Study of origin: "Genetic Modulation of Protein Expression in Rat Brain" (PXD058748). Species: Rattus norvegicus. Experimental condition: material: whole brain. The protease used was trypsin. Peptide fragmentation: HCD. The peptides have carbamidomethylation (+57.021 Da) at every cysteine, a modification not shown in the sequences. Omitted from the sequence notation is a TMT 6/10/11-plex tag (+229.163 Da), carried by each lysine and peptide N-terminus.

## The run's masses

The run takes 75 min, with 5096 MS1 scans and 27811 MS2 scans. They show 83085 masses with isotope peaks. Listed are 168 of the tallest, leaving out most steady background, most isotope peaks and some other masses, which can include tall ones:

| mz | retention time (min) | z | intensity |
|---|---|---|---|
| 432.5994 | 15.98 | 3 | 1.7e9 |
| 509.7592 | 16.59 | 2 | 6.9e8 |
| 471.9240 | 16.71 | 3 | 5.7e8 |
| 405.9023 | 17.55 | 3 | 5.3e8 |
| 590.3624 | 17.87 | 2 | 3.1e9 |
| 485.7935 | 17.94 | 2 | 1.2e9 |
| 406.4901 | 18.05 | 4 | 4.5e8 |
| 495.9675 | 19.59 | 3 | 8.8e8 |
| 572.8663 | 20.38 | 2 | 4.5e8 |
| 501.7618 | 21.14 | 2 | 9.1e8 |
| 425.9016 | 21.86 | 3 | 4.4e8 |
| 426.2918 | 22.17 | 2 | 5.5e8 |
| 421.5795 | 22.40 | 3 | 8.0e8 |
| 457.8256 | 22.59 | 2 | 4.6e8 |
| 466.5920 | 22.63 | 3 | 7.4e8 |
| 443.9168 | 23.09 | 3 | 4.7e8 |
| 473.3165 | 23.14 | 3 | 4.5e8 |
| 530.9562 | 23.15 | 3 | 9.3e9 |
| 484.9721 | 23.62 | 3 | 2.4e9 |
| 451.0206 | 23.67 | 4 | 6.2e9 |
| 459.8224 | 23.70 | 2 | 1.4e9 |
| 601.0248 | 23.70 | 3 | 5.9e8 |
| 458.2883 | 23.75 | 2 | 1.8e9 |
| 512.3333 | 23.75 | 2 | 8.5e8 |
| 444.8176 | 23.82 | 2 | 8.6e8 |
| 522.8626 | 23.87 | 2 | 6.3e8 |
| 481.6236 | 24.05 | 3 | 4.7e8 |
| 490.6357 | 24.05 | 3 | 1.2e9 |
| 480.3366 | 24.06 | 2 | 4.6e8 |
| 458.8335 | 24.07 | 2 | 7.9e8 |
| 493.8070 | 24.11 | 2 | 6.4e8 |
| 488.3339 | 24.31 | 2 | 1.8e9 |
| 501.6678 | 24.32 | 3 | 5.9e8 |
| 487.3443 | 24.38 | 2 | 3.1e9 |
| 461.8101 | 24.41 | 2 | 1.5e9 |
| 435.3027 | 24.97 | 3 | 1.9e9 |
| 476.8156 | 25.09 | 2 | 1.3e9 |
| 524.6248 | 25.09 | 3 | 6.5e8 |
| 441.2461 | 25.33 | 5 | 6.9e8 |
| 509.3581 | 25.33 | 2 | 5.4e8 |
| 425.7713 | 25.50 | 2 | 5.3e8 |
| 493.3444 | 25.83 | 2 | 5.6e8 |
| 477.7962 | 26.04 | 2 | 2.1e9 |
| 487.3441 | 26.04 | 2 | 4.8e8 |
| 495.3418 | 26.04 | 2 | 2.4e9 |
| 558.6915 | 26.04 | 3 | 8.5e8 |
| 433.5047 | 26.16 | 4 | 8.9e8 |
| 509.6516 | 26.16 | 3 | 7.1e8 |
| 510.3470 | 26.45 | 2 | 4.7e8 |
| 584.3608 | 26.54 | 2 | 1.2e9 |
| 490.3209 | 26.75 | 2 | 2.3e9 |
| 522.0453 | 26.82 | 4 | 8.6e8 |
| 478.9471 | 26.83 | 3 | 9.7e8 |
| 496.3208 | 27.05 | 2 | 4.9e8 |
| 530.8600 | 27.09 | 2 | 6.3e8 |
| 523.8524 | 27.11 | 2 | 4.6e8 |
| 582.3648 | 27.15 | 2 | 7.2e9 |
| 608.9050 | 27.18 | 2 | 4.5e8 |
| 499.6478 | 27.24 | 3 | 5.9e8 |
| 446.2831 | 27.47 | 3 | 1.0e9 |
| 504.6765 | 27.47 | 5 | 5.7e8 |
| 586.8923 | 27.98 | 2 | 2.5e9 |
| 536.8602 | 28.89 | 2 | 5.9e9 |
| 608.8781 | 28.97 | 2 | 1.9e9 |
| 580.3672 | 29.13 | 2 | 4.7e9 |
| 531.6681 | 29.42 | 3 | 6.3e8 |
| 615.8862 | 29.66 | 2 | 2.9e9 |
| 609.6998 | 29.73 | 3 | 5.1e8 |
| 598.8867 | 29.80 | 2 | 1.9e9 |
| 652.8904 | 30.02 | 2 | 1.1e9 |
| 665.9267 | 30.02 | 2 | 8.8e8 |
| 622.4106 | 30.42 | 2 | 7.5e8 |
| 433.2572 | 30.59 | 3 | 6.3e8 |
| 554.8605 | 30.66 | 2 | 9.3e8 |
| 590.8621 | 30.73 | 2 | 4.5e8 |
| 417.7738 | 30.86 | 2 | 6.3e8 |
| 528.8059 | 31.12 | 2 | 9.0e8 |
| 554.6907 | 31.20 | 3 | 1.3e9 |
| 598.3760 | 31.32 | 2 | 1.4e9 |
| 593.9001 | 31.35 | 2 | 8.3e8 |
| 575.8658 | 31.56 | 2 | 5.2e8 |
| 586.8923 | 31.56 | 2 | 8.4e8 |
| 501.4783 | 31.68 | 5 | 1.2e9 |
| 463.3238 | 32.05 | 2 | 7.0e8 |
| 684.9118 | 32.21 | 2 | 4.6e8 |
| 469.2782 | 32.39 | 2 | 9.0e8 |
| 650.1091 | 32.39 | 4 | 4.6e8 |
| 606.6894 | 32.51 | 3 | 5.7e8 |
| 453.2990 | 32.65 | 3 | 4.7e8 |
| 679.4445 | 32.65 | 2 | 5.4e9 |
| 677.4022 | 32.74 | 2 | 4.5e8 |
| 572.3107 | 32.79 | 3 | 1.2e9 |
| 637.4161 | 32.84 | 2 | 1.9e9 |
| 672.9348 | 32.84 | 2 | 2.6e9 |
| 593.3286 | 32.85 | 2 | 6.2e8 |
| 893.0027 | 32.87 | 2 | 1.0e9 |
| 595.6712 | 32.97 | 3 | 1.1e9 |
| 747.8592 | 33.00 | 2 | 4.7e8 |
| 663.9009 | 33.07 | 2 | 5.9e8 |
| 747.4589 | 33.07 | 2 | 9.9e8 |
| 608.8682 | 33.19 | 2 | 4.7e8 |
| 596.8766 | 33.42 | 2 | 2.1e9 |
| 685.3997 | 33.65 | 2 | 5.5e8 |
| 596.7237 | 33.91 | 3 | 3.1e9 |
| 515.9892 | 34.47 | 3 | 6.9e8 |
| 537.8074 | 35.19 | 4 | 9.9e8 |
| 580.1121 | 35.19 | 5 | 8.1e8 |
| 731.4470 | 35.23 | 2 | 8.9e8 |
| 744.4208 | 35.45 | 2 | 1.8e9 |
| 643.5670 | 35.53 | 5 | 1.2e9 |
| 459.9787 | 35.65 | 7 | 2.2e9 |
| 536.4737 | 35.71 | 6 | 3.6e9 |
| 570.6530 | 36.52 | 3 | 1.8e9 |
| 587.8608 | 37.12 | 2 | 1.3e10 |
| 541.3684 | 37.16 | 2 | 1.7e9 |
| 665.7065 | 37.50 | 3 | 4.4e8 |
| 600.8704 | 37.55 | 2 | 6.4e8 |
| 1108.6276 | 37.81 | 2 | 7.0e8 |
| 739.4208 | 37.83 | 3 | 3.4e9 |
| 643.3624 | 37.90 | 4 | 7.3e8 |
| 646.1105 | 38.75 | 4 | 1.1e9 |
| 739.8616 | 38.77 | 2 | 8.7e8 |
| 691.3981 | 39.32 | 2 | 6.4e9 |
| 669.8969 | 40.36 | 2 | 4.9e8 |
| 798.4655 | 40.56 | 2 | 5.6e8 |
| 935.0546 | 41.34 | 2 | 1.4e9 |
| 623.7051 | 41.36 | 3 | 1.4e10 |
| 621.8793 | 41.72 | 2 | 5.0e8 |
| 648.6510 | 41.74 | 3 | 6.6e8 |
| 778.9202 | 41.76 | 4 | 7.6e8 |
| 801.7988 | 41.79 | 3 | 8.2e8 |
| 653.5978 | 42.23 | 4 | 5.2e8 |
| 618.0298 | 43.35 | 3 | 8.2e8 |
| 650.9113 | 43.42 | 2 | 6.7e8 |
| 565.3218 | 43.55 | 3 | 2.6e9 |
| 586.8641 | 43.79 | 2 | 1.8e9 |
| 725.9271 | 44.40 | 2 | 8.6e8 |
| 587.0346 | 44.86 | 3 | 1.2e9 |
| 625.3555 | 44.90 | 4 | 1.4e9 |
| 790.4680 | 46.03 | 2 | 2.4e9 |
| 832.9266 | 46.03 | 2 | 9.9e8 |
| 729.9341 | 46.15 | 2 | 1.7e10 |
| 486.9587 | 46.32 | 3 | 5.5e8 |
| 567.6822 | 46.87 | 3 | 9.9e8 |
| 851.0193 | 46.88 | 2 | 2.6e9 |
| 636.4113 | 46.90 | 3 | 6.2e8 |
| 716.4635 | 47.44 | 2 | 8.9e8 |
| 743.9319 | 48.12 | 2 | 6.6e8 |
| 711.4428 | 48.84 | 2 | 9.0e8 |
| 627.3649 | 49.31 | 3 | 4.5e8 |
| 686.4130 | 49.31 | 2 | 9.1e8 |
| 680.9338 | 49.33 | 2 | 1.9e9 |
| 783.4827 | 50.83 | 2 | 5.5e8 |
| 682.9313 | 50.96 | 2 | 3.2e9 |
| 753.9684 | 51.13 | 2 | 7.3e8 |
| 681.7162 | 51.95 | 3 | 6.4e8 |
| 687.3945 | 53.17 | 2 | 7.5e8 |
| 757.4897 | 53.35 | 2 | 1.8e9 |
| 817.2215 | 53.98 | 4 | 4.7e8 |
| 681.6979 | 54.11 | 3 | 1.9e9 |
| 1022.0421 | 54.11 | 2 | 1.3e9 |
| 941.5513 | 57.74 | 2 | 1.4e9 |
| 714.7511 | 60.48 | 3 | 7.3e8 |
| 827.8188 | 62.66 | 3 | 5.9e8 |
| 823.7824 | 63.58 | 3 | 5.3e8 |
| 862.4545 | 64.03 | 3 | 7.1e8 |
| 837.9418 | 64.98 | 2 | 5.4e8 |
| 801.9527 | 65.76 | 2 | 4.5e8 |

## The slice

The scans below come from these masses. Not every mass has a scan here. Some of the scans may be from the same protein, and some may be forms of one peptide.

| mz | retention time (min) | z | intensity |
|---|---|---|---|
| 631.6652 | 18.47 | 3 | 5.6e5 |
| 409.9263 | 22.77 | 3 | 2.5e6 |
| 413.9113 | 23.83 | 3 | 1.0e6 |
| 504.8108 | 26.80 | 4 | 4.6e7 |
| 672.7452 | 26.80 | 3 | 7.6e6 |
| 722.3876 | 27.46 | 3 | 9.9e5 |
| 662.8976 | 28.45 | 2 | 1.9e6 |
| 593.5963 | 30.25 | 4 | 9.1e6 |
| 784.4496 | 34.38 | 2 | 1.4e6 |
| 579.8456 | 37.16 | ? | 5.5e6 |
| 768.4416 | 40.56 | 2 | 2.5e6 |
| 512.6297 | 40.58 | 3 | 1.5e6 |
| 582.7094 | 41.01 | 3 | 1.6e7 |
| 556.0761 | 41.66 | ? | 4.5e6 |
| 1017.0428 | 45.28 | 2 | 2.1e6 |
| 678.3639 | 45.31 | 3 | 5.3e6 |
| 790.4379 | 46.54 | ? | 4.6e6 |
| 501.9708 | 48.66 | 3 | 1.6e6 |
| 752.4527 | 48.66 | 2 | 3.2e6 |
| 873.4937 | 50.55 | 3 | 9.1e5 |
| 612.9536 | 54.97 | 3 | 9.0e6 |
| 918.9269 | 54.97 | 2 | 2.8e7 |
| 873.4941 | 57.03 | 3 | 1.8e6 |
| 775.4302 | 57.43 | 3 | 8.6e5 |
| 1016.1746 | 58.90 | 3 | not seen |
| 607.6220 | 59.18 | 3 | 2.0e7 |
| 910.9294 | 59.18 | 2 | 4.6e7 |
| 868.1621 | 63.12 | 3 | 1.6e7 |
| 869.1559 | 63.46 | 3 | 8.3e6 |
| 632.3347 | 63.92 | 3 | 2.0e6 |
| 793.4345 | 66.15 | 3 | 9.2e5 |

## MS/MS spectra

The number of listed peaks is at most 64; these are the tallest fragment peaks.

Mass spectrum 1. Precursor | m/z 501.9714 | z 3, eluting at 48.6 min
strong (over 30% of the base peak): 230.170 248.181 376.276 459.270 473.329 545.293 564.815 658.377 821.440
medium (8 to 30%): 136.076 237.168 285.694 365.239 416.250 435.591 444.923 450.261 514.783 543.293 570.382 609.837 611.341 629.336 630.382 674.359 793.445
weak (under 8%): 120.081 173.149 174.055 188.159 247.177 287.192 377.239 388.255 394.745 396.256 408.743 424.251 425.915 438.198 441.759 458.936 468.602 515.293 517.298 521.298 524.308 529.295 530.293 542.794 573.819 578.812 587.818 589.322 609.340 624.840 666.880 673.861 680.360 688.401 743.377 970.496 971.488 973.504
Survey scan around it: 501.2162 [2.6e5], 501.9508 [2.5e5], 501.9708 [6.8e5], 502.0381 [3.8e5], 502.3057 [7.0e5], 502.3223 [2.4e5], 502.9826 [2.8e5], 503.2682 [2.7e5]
Best candidate: WELYIPPK [0.90]
Fragment matches:
y1	376.276
y2	473.329
y2^2	237.168
y3	570.382
y3^2	285.694
b1	416.250
b2	545.293
b3	658.377
b4	821.440
a1	388.255
a2	517.298
a3	630.382
a4	793.445
immonium Y	136.076
intact tag	230.170

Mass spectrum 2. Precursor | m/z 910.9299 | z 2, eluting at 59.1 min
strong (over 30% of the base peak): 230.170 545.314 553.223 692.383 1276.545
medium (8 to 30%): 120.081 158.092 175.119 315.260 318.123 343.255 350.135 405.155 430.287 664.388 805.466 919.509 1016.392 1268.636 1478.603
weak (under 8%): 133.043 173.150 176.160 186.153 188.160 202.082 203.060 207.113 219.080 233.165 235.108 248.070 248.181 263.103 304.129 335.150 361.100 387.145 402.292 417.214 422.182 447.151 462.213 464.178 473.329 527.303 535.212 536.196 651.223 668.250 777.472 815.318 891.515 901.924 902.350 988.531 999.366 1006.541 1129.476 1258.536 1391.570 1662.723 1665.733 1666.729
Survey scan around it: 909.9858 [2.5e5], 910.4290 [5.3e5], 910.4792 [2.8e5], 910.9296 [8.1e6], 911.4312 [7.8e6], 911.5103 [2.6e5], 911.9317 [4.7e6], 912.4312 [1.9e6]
Best candidate: ISDFLNSFDMSCR [0.99]
Fragment matches:
y1	175.119
y2	335.150
y3	422.182
y4	553.223
y5	668.250
y6	815.318
y7	902.350
y8	1016.392
y9	1129.476
y10	1276.545
y11	1391.570
y12	1478.603
b1	343.255
b2	430.287
b3	545.314
b4	692.383
b5	805.466
b6	919.509
b7	1006.541
b9	1268.636
y1-17	158.092
y2-17	318.123
y3-17	405.155
y4-18	535.212
y4-17	536.196
y5-17	651.223
y8-17	999.366
y10-18	1258.536
b3-18	527.303
b7-18	988.531
a1	315.260
a2	402.292
a4	664.388
a5	777.472
a6	891.515
p-18^2	901.924
int NS	202.082
int SF-28	207.113
int MS	219.080
int SF	235.108
int SC	248.070
int DF	263.103
int SDF	350.135
int NSFD	464.178
immonium F	120.081
immonium C(cam)	133.043
intact tag	230.170

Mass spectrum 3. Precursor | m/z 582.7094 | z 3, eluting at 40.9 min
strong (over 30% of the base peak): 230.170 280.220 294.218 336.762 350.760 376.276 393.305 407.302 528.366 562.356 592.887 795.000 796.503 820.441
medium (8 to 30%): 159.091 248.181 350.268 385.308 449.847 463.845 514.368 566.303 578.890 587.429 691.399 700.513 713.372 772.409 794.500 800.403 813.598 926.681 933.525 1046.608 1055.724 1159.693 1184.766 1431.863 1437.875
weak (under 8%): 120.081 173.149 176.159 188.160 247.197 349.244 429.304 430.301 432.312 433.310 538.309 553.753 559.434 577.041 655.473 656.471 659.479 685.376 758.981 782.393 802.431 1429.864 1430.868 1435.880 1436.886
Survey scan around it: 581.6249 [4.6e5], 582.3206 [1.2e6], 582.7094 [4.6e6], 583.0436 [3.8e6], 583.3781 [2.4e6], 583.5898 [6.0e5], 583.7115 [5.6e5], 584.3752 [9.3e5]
Best candidate: KILIEEWK [0.99]
Fragment matches:
y1	376.276
y2	562.356
y3	691.399
y4	820.441
y5	933.525
y6	1046.608
y7	1159.693
b1	587.429
b1^2	294.218
b2	700.513
b2^2	350.760
b3	813.598
b3^2	407.302
b4	926.681
b4^2	463.845
b5	1055.724
b5^2	528.366
b6	1184.766
b6^2	592.887
y4-18	802.431
a1	559.434
immonium W	159.091
intact tag	230.170

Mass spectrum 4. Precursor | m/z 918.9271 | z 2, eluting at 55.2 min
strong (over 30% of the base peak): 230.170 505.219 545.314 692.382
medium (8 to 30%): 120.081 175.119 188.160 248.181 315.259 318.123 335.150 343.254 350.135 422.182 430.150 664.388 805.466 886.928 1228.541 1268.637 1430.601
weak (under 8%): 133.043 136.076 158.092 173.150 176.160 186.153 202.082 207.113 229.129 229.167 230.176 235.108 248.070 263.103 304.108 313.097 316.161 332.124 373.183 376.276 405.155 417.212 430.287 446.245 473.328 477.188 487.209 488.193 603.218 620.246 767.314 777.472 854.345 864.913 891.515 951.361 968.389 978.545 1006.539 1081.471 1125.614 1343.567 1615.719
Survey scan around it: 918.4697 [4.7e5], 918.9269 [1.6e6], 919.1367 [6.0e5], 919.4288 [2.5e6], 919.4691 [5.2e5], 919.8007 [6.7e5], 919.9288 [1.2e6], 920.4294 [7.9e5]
Relative to scan 2, the neutral mass is about 15.99 Da heavier. The peaks in common include that scan's b3, b4, b5, b7, b9, y1, y2 and y3.
Best candidate: ISDFLNSFDM(ox)SCR [0.99]
Fragment matches:
y1	175.119
y2	335.150
y3	422.182
b1	343.254
b2	430.287
b3	545.314
b4	692.382
b5	805.466
b7	1006.539
b9	1268.637
y1-17	158.092
y2-17	318.123
y3-17	405.155
y4-64	505.219
y5-64	620.246
y6-64	767.314
y7-64	854.345
y8-64	968.389
y9-64	1081.471
y10-64	1228.541
y11-64	1343.567
y12-64	1430.601
a1	315.259
a4	664.388
a5	777.472
a7	978.545
p-64^2	886.928
int NS	202.082
int SF-28	207.113
int SF	235.108
int SC	248.070
int DF	263.103
int SDF-18	332.124
int SDF	350.135
immonium F	120.081
immonium C(cam)	133.043
intact tag	230.170

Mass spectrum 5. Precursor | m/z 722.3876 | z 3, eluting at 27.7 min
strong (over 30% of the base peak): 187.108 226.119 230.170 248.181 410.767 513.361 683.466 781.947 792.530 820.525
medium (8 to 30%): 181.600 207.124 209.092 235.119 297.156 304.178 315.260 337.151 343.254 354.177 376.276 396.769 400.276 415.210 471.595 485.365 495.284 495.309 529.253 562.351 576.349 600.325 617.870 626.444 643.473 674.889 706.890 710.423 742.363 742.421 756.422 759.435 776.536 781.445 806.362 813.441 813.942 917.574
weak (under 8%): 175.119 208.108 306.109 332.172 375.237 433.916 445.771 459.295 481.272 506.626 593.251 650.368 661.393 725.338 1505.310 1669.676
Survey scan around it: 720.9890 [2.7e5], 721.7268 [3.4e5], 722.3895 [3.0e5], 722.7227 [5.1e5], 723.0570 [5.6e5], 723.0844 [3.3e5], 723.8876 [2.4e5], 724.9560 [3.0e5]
Best candidate: IGLLGHPPHM(ox)NVNPQQPA [0.99]
Fragment matches:
y2	187.108
b1	343.254
b2	400.276
b3	513.361
b4	626.444
b5	683.466
b6	820.525
b6^2	410.767
b7	917.574
b7^2	459.295
b9^2	576.349
b11^2	706.890
b12^2	756.422
b13^2	813.441
y3-18	297.156
a1	315.260
a3	485.365
a6	792.530
int HP-28	207.124
int PQ	226.119
int HP	235.119
int HPP	332.172
int PQQ	354.177
int PPHM(ox)N	593.251
intact tag	230.170
b13^2 13C	813.942

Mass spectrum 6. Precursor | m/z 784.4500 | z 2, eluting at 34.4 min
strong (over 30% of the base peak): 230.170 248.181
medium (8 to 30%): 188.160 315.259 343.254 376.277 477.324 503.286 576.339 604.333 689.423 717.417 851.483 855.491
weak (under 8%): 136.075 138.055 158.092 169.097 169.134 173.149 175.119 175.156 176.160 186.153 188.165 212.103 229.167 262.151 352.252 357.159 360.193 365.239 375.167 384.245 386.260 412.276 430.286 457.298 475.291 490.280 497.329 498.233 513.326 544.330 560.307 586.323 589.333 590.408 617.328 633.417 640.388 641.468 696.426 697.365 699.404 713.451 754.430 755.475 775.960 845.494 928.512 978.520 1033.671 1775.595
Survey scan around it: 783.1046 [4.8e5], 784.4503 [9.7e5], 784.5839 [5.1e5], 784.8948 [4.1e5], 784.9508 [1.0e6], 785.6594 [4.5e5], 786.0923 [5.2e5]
Best candidate: LCTLPNYTK [0.99]
Fragment matches:
y1	376.277
y2	477.324
y3	640.388
y4	754.430
y5	851.483
b1	343.254
b2	503.286
b3	604.333
b4	717.417
b6	928.512
b3-18	586.323
b4-18	699.404
a1	315.259
a2	475.291
a3	576.339
a4	689.423
int CTL-18	357.159
int CTL	375.167
immonium Y	136.075
intact tag	230.170

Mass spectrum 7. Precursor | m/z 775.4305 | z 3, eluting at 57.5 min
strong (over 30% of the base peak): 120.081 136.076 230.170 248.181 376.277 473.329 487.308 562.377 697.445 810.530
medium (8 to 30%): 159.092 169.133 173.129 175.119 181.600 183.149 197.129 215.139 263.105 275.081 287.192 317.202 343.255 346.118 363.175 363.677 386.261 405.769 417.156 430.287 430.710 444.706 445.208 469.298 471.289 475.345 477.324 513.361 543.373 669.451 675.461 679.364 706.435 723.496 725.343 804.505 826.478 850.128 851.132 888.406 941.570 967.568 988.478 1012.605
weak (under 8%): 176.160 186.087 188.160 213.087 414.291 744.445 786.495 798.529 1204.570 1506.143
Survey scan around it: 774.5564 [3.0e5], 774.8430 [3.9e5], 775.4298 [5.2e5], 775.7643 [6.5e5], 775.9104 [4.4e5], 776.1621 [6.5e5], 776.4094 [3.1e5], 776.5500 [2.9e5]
Best candidate: GVTPLLMACNAYELSVK [0.99]
Fragment matches:
y1	376.277
y2	475.345
y3	562.377
y4	675.461
y5	804.505
y6	967.568
b1	287.192
b2	386.261
b3	487.308
b5	697.445
b6	810.530
b7	941.570
b8	1012.605
y5-18	786.495
b3-18	469.298
a5	669.451
int ACN	346.118
int ACNA	417.156
immonium Y	136.076
intact tag	230.170

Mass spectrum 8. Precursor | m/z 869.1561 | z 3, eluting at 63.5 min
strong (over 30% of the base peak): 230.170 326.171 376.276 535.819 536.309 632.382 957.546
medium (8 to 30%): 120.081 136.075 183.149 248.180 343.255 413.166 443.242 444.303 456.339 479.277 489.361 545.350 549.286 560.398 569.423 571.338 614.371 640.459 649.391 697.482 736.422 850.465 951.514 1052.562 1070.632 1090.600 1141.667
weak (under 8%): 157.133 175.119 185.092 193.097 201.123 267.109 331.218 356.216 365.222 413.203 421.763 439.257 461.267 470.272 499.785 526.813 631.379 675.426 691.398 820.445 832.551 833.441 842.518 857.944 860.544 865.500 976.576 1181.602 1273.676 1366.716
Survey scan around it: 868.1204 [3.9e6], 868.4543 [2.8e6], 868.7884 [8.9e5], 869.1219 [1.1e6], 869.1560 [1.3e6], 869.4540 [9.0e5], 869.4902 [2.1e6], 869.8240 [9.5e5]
Best candidate: TLTSPLDLAVALETTNSLCK [0.99]
Fragment matches:
y1	376.276
y2	536.309
y3	649.391
y4	736.422
y5	850.465
y6	951.514
y7	1052.562
y8	1181.602
b1	331.218
b2	444.303
b3	545.350
b4	632.382
b6	842.518
b7	957.546
b8	1070.632
b9	1141.667
y3-18	631.379
y5-17	833.441
b4-18	614.371
int SP	185.092
int SL	201.123
int PLD	326.171
int SPLD	413.203
int PLDL	439.257
intact tag	230.170

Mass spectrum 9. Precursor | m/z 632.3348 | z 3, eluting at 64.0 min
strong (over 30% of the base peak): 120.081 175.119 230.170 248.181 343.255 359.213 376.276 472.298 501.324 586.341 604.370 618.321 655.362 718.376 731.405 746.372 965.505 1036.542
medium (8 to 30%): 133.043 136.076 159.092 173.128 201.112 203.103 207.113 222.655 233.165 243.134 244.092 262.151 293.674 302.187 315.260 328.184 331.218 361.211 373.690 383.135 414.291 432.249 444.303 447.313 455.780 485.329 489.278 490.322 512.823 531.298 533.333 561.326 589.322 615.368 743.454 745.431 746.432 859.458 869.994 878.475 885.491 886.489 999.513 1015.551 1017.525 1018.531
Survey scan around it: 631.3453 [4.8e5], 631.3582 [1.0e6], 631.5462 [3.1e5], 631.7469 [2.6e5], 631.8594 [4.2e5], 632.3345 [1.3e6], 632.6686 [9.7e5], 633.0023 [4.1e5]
Best candidate: EINCLASFLENLSR [0.99]
Fragment matches:
y1	175.119
y2	262.151
y4	489.278
y5	618.321
y6	731.405
y7	878.475
y8	965.505
y9	1036.542
b1	359.213
b2	472.298
b3	586.341
b4	746.372
b5	859.458
b7	1017.525
y9-18	1018.531
b7-18	999.513
a1	331.218
a2	444.303
a4	718.376
int LE	243.134
int EN	244.092
immonium F	120.081
immonium C(cam)	133.043
intact tag	230.170

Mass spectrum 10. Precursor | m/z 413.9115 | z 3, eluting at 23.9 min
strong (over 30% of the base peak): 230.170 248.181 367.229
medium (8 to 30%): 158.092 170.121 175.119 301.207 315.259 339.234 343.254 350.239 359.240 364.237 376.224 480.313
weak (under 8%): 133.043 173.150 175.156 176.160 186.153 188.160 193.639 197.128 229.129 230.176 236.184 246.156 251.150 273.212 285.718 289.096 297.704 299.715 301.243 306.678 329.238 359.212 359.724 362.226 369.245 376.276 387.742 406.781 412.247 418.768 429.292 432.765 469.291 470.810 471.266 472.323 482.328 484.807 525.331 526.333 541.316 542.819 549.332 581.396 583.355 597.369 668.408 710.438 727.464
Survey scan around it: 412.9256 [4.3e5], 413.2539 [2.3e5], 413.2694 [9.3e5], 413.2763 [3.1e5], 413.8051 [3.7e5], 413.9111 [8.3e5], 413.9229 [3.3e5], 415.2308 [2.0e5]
Best candidate: HLCQLLAR [0.90]
Fragment matches:
y1	175.119
y2	246.156
y3	359.240
y4	472.323
b1	367.229
b2	480.313
y1-17	158.092
y2-17	229.129
y5-17	583.355
a1	339.234
immonium C(cam)	133.043
intact tag	230.170

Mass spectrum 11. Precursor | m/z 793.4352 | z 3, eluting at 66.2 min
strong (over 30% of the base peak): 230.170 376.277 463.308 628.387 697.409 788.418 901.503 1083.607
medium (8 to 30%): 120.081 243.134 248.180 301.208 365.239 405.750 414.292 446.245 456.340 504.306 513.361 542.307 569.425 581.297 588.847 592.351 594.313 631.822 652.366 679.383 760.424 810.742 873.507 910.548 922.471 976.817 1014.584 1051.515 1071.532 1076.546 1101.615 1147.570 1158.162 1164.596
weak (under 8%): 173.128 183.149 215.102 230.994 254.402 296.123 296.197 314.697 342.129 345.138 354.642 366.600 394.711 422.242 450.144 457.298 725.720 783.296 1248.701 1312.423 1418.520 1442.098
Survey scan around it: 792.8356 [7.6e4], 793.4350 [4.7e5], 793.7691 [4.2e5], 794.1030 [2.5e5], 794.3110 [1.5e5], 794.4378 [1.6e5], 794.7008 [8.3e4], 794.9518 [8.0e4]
Best candidate: AIVDCIISIIEENSESK [0.99]
Fragment matches:
y1	376.277
y2	463.308
y3	592.351
y4	679.383
y6	922.471
y7	1051.515
y8	1164.596
b1	301.208
b2	414.292
b3	513.361
b4	628.387
b5	788.418
b6	901.503
b7	1014.584
b8	1101.615
y8-17	1147.570
b8-18	1083.607
a5	760.424
a6	873.507
int VD	215.102
int IE	243.134
intact tag	230.170

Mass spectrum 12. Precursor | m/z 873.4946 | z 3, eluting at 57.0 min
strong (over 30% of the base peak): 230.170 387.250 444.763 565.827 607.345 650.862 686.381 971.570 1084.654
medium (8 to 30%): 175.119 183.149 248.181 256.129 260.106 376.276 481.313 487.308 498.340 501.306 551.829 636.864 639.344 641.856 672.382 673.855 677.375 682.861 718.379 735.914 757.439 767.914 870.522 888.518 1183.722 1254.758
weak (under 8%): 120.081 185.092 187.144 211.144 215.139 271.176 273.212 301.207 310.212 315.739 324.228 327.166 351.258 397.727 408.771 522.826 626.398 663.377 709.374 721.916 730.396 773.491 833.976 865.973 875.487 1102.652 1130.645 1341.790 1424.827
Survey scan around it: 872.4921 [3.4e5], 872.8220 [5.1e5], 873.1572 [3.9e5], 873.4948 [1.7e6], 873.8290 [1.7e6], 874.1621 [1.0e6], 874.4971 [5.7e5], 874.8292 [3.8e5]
Best candidate: AKDDLEM(ox)SAVITIMQPILR [0.99]
Fragment matches:
y1	175.119
y4	498.340
y5	626.398
y6	757.439
y7	870.522
y8	971.570
y9	1084.654
y10	1183.722
y11	1254.758
y12	1341.790
y15^2	865.973
b1	301.207
b3	773.491
b3^2	387.250
b4	888.518
b4^2	444.763
b5^2	501.306
b6	1130.645
b6^2	565.827
b7^2	639.344
b8^2	682.861
b9^2	718.379
b10^2	767.914
y2-17	271.176
y4-17	481.313
y13-64	1424.827
y13-18^2	735.914
y15-64^2	833.976
b8-18^2	673.855
b9-18^2	709.374
a1	273.212
a6	1102.652
int PI-28	183.149
int IT-28	187.144
int PI	211.144
int IT	215.139
int MQ	260.106
int PIL	324.228
intact tag	230.170

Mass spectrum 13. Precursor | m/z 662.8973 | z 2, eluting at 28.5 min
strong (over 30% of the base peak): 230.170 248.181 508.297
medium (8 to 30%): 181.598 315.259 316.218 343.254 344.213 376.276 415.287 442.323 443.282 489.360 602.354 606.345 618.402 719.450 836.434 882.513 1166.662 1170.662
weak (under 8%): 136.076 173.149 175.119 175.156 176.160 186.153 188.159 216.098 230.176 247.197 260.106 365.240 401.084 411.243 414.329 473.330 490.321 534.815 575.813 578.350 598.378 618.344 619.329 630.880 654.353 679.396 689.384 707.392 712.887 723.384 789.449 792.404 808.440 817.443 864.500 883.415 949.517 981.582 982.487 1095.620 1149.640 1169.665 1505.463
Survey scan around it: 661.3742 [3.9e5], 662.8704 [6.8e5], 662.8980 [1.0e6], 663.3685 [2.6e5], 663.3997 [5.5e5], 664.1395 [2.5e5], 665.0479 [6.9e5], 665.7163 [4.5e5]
Best candidate: NVYTEIK [0.99]
Fragment matches:
y1	376.276
y2	489.360
y3	618.402
y4	719.450
y5	882.513
y6	981.582
b1	344.213
b2	443.282
b3	606.345
b4	707.392
b5	836.434
b6	949.517
y5-18	864.500
b4-18	689.384
a1	316.218
a2	415.287
a3	578.350
a4	679.396
a5	808.440
immonium Y	136.076
intact tag	230.170

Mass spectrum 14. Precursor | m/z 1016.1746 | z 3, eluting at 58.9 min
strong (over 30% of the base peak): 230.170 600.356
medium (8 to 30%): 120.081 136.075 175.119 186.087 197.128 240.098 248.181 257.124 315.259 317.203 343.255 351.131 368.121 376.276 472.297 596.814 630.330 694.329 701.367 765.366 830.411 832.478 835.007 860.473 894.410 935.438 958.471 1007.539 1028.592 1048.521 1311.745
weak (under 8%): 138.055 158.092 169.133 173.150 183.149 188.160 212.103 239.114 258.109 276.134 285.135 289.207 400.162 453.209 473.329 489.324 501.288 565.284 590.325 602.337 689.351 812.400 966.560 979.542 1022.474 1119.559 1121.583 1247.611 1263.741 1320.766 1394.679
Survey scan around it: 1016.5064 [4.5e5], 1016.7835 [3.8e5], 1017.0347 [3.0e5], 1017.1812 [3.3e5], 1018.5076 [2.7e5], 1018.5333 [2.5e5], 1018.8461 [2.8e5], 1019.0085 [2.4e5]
Best candidate: LEQPYFNANAQFFQALGQCSSLQR [0.99]
Fragment matches:
y1	175.119
y5	590.325
y8	935.438
y9	1048.521
y10	1119.559
y11	1247.611
y12	1394.679
b1	343.255
b2	472.297
b3	600.356
b5	860.473
b6	1007.539
b7	1121.583
y1-17	158.092
a1	315.259
a5	832.478
a6	979.542
int ANA	257.124
immonium F	120.081
immonium Y	136.075
intact tag	230.170

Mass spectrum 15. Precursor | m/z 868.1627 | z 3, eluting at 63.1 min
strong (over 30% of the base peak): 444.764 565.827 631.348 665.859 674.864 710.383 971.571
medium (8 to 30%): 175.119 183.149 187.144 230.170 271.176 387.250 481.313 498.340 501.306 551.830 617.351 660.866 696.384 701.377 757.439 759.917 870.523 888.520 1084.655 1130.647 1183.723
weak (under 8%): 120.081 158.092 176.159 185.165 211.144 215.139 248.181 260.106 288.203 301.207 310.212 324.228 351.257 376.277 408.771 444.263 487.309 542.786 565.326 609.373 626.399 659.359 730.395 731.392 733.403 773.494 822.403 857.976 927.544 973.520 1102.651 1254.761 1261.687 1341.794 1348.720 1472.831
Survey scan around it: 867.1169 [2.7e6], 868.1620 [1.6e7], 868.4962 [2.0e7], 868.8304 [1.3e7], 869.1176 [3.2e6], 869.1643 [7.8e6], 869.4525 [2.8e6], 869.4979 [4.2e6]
Relative to scan 12, this peptide measures about 16.00 Da lighter. Shared peaks include scan 12's y5, y6, y7, y8, y9, y10, y11 and y12. Moved by the same mass, divided by the ion's charge: scan 12's b7^2 to 631.348, b8^2 to 674.864, b9^2 to 710.383, b10^2 to 759.917, y15^2 to 857.976.
Best candidate: AKDDLEMSAVITIMQPILR [0.99]
Fragment matches:
y1	175.119
y2	288.203
y4	498.340
y5	626.399
y6	757.439
y7	870.523
y8	971.571
y9	1084.655
y10	1183.723
y11	1254.761
y12	1341.794
y13	1472.831
y15^2	857.976
b1	301.207
b3	773.494
b3^2	387.250
b4	888.520
b4^2	444.764
b5^2	501.306
b6	1130.647
b6^2	565.827
b7	1261.687
b7^2	631.348
b8	1348.720
b8^2	674.864
b9^2	710.383
b10^2	759.917
y1-17	158.092
y2-17	271.176
y4-17	481.313
y5-17	609.373
b8-18^2	665.859
b9-18^2	701.377
a6	1102.651
int PI-28	183.149
int IT-28	187.144
int PI	211.144
int IT	215.139
int MQ	260.106
int PIL	324.228
intact tag	230.170

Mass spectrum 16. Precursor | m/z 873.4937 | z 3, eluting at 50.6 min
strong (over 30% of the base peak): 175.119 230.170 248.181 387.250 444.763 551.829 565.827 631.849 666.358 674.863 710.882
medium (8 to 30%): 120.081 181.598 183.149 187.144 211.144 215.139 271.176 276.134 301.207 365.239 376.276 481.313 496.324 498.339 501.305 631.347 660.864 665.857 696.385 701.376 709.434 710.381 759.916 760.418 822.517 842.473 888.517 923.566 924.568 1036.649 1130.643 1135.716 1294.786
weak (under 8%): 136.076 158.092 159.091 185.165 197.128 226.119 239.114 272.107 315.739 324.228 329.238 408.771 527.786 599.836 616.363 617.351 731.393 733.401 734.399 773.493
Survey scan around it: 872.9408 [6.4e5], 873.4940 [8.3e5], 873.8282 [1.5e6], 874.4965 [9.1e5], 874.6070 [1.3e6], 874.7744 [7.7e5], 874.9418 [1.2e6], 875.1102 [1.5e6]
The same precursor as scan 12, but 6 min earlier. A modification may sit on another residue here, which would move the fragments between the two sites. Recurring here: that scan's b3^2, b4, b4^2, b5^2, b6, b6^2, y1 and y4.
Best candidate: AKDDLEMSAVITIM(ox)QPILR [0.99]
Fragment matches:
y1	175.119
y4	498.339
b1	301.207
b3	773.493
b3^2	387.250
b4	888.517
b4^2	444.763
b5^2	501.305
b6	1130.643
b6^2	565.827
b7^2	631.347
b8^2	674.863
b9^2	710.381
b10^2	759.916
y1-17	158.092
y2-17	271.176
y4-17	481.313
y6-64	709.434
y7-64	822.517
y8-64	923.566
y9-64	1036.649
y10-64	1135.716
b8-18^2	665.857
b9-18^2	701.376
int PI-28	183.149
int IT-28	187.144
int IT-18	197.128
int PI	211.144
int IT	215.139
int QP	226.119
int PIL	324.228
intact tag	230.170
b7^2 13C	631.849
b8-18^2 13C	666.358
b9^2 13C	710.882

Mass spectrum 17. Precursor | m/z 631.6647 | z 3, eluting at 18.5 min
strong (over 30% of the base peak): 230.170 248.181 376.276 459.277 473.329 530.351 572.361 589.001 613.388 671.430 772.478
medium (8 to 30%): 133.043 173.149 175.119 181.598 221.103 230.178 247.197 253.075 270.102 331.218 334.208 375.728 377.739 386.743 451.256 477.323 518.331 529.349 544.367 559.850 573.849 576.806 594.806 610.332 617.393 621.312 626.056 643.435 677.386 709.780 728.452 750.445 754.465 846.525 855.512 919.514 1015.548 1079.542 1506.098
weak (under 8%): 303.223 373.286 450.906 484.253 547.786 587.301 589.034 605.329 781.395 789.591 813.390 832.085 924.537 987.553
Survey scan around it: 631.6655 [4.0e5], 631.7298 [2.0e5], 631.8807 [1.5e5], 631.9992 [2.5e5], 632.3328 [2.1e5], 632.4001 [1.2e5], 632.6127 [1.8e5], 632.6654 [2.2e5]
Best candidate: TQLVTM(ox)CHM(ox)GPK [0.99]
Fragment matches:
y1	376.276
y2	473.329
y3	530.351
y4	677.386
b1	331.218
b2	459.277
b3	572.361
b4	671.430
b5	772.478
b6	919.514
b7	1079.542
y4-64	613.388
y5-64	750.445
b5-18	754.465
b6-64	855.512
b7-64	1015.548
a1	303.223
a3	544.367
a4	643.435
p-64^3	610.332
immonium C(cam)	133.043
intact tag	230.170

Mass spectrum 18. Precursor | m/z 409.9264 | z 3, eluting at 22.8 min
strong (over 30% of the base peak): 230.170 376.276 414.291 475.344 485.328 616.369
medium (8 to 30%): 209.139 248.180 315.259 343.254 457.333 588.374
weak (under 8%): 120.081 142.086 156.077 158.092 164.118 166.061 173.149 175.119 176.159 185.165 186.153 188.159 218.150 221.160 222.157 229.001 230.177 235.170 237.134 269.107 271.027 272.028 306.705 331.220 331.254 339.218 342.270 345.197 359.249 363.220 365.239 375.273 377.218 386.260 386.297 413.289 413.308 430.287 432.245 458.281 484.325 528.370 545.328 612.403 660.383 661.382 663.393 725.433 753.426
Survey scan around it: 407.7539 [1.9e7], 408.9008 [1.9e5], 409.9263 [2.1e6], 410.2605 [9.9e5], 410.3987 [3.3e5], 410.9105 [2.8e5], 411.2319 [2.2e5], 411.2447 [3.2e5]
Best candidate: IAAMHVK [0.99]
Fragment matches:
y1	376.276
y2	475.344
y3	612.403
y3^2	306.705
b1	343.254
b2	414.291
b3	485.328
b4	616.369
b5	753.426
b5^2	377.218
y1-17	359.249
y4-18	725.433
a1	315.259
a2	386.297
a3	457.333
a4	588.374
int HV-28	209.139
int HV	237.134
int MH	269.107
intact tag	230.170

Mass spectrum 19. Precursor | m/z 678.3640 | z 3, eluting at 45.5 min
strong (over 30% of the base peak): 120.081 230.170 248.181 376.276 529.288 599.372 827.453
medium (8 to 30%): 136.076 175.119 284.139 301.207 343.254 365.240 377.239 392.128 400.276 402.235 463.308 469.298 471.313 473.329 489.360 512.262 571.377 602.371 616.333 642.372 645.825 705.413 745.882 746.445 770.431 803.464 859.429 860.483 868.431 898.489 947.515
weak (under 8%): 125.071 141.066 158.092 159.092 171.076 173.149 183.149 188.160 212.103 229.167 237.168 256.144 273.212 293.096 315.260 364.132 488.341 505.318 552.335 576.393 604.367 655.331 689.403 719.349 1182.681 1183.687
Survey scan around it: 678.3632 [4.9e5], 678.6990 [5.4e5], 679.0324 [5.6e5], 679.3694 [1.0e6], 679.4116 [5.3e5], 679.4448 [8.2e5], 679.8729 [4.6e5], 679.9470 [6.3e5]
Best candidate: LQQFGGSSTAGGALPWAR [0.99]
Fragment matches:
y1	175.119
y4	529.288
y5	642.372
y7	770.431
y8	827.453
y9	898.489
b1	343.254
b2	471.313
b3	599.372
b4	746.445
b5	803.464
b6	860.483
b7	947.515
y1-17	158.092
y4-17	512.262
a1	315.260
a3	571.377
immonium F	120.081
immonium W	159.092
intact tag	230.170

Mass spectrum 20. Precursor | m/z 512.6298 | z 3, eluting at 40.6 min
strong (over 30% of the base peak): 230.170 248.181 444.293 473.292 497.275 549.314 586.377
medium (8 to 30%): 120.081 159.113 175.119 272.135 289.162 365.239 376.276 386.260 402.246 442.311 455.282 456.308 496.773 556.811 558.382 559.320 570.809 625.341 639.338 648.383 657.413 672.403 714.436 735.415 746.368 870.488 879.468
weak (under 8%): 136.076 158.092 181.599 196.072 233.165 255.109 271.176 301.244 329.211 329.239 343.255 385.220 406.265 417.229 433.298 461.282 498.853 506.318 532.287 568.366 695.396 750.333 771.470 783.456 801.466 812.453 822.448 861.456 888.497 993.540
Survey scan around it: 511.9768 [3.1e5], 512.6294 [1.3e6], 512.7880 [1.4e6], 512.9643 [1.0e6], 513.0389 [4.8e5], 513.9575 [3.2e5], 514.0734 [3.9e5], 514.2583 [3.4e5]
Best candidate: VGSLAGSSVFLNR [0.99]
Fragment matches:
y1	175.119
y2	289.162
y3	402.246
y4	549.314
y5	648.383
y6	735.415
y7	822.448
y8	879.468
b1	329.239
b2	386.260
b3	473.292
b4	586.377
b5	657.413
b6	714.436
b7	801.466
b8	888.497
y1-17	158.092
y2-17	272.135
y3-17	385.220
y4-17	532.287
y8-18	861.456
b3-18	455.282
b4-18	568.366
b7-18	783.456
b8-18	870.488
a1	301.244
a4	558.382
immonium F	120.081
intact tag	230.170

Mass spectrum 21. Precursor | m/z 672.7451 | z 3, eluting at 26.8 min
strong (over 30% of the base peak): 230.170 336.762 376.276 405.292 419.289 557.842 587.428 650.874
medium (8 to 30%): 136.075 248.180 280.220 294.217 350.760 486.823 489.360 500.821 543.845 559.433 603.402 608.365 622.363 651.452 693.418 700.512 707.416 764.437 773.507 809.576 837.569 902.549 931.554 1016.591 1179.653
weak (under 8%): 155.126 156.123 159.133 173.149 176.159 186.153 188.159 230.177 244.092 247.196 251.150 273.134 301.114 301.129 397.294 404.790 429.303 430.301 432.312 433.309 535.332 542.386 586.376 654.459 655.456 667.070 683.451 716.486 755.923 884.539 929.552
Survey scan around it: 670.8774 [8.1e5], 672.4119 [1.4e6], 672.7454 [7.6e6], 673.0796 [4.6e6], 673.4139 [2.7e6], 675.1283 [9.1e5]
Best candidate: KLHYNEGLNIK [0.99]
Fragment matches:
y1	376.276
y2	489.360
y3	603.402
y4	716.486
y5	773.507
y6	902.549
y7	1016.591
y8	1179.653
b1	587.428
b1^2	294.217
b2	700.512
b2^2	350.760
b3	837.569
b3^2	419.289
b4^2	500.821
b5^2	557.842
b6^2	622.363
b7^2	650.874
b8^2	707.416
b9^2	764.437
y3-17	586.376
y6-18	884.539
b9-17^2	755.923
a1	559.433
a3	809.576
p-17^3	667.070
int NE	244.092
int LH	251.150
int HY-28	273.134
int NEG	301.114
int HY	301.129
immonium Y	136.075
intact tag	230.170

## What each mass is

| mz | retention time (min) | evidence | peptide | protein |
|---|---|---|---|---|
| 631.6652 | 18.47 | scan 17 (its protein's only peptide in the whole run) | TQLVTM(ox)CHM(ox)GPK | Supt6h (rests on one peptide) |
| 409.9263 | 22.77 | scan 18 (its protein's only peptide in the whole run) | IAAMHVK | Papola (rests on one peptide) |
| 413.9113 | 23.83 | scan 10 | HLCQLLAR | Fbxl18 |
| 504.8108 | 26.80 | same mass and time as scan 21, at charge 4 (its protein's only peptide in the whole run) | KLHYNEGLNIK | Ppp1r2 (rests on one peptide) |
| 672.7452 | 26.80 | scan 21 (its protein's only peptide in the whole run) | KLHYNEGLNIK | Ppp1r2 (rests on one peptide) |
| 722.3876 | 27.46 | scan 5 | IGLLGHPPHM(ox)NVNPQQPA | Itpr1 |
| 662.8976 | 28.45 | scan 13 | NVYTEIK | Itpr1 (or a close relative) |
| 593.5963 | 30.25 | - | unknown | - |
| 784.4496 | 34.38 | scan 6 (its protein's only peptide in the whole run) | LCTLPNYTK | Smchd1 (rests on one peptide) |
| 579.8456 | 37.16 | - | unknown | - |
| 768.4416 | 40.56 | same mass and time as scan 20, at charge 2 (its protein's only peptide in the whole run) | VGSLAGSSVFLNR | Cnnm1 (rests on one peptide) |
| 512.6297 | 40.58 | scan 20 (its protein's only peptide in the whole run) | VGSLAGSSVFLNR | Cnnm1 (rests on one peptide) |
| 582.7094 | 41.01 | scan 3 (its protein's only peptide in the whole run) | KILIEEWK | Prkcsh (rests on one peptide) |
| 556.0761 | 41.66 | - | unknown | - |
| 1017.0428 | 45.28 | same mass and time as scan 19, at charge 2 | LQQFGGSSTAGGALPWAR | Shank1 |
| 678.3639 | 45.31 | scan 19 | LQQFGGSSTAGGALPWAR | Shank1 |
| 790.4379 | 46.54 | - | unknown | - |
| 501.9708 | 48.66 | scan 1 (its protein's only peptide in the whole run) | WELYIPPK | Gbe1 (rests on one peptide) |
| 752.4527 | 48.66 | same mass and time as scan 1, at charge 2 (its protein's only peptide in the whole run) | WELYIPPK | Gbe1 (rests on one peptide) |
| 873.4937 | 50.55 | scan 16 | AKDDLEMSAVITIM(ox)QPILR | Itpr1 |
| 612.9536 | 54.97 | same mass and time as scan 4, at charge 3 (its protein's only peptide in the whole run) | ISDFLNSFDM(ox)SCR | Brk1 (rests on one peptide) |
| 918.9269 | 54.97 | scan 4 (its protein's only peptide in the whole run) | ISDFLNSFDM(ox)SCR | Brk1 (rests on one peptide) |
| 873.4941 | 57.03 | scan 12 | AKDDLEM(ox)SAVITIMQPILR | Itpr1 |
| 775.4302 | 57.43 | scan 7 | GVTPLLMACNAYELSVK | Sugp2 |
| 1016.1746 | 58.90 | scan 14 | LEQPYFNANAQFFQALGQCSSLQR | Fbxl18 |
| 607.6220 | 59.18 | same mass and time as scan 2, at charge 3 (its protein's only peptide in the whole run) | ISDFLNSFDMSCR | Brk1 (rests on one peptide) |
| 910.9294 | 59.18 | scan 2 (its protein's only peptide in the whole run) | ISDFLNSFDMSCR | Brk1 (rests on one peptide) |
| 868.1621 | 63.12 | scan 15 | AKDDLEMSAVITIMQPILR | Itpr1 |
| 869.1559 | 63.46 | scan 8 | TLTSPLDLAVALETTNSLCK | Sugp2 |
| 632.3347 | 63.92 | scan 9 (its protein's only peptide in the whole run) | EINCLASFLENLSR | Tax1bp1 (rests on one peptide) |
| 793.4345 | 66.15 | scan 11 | AIVDCIISIIEENSESK | Copg1 |

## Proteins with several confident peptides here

- Scans 5, 12, 13, 15 and 16: 3 peptides of Inositol 1,4,5-trisphosphate-gated calcium channel ITPR1 (Itpr1, P29994). These scans cover residues 1390-1396, 1953-1971 and 2733-2750 of its 2750 residues. 1 of the peptides could also come from a close relative.
- Scans 7 and 8: 2 peptides of Splicing factor, arginine/serine-rich 14 (Predicted) (Sugp2, A6KA71). These scans cover residues 429-445 and 448-467 of its 1068 residues.
- Scans 10 and 14: 2 peptides of F-box and leucine-rich repeat protein 18 (Fbxl18, D3ZU50). These scans cover residues 456-463 and 647-670 of its 770 residues.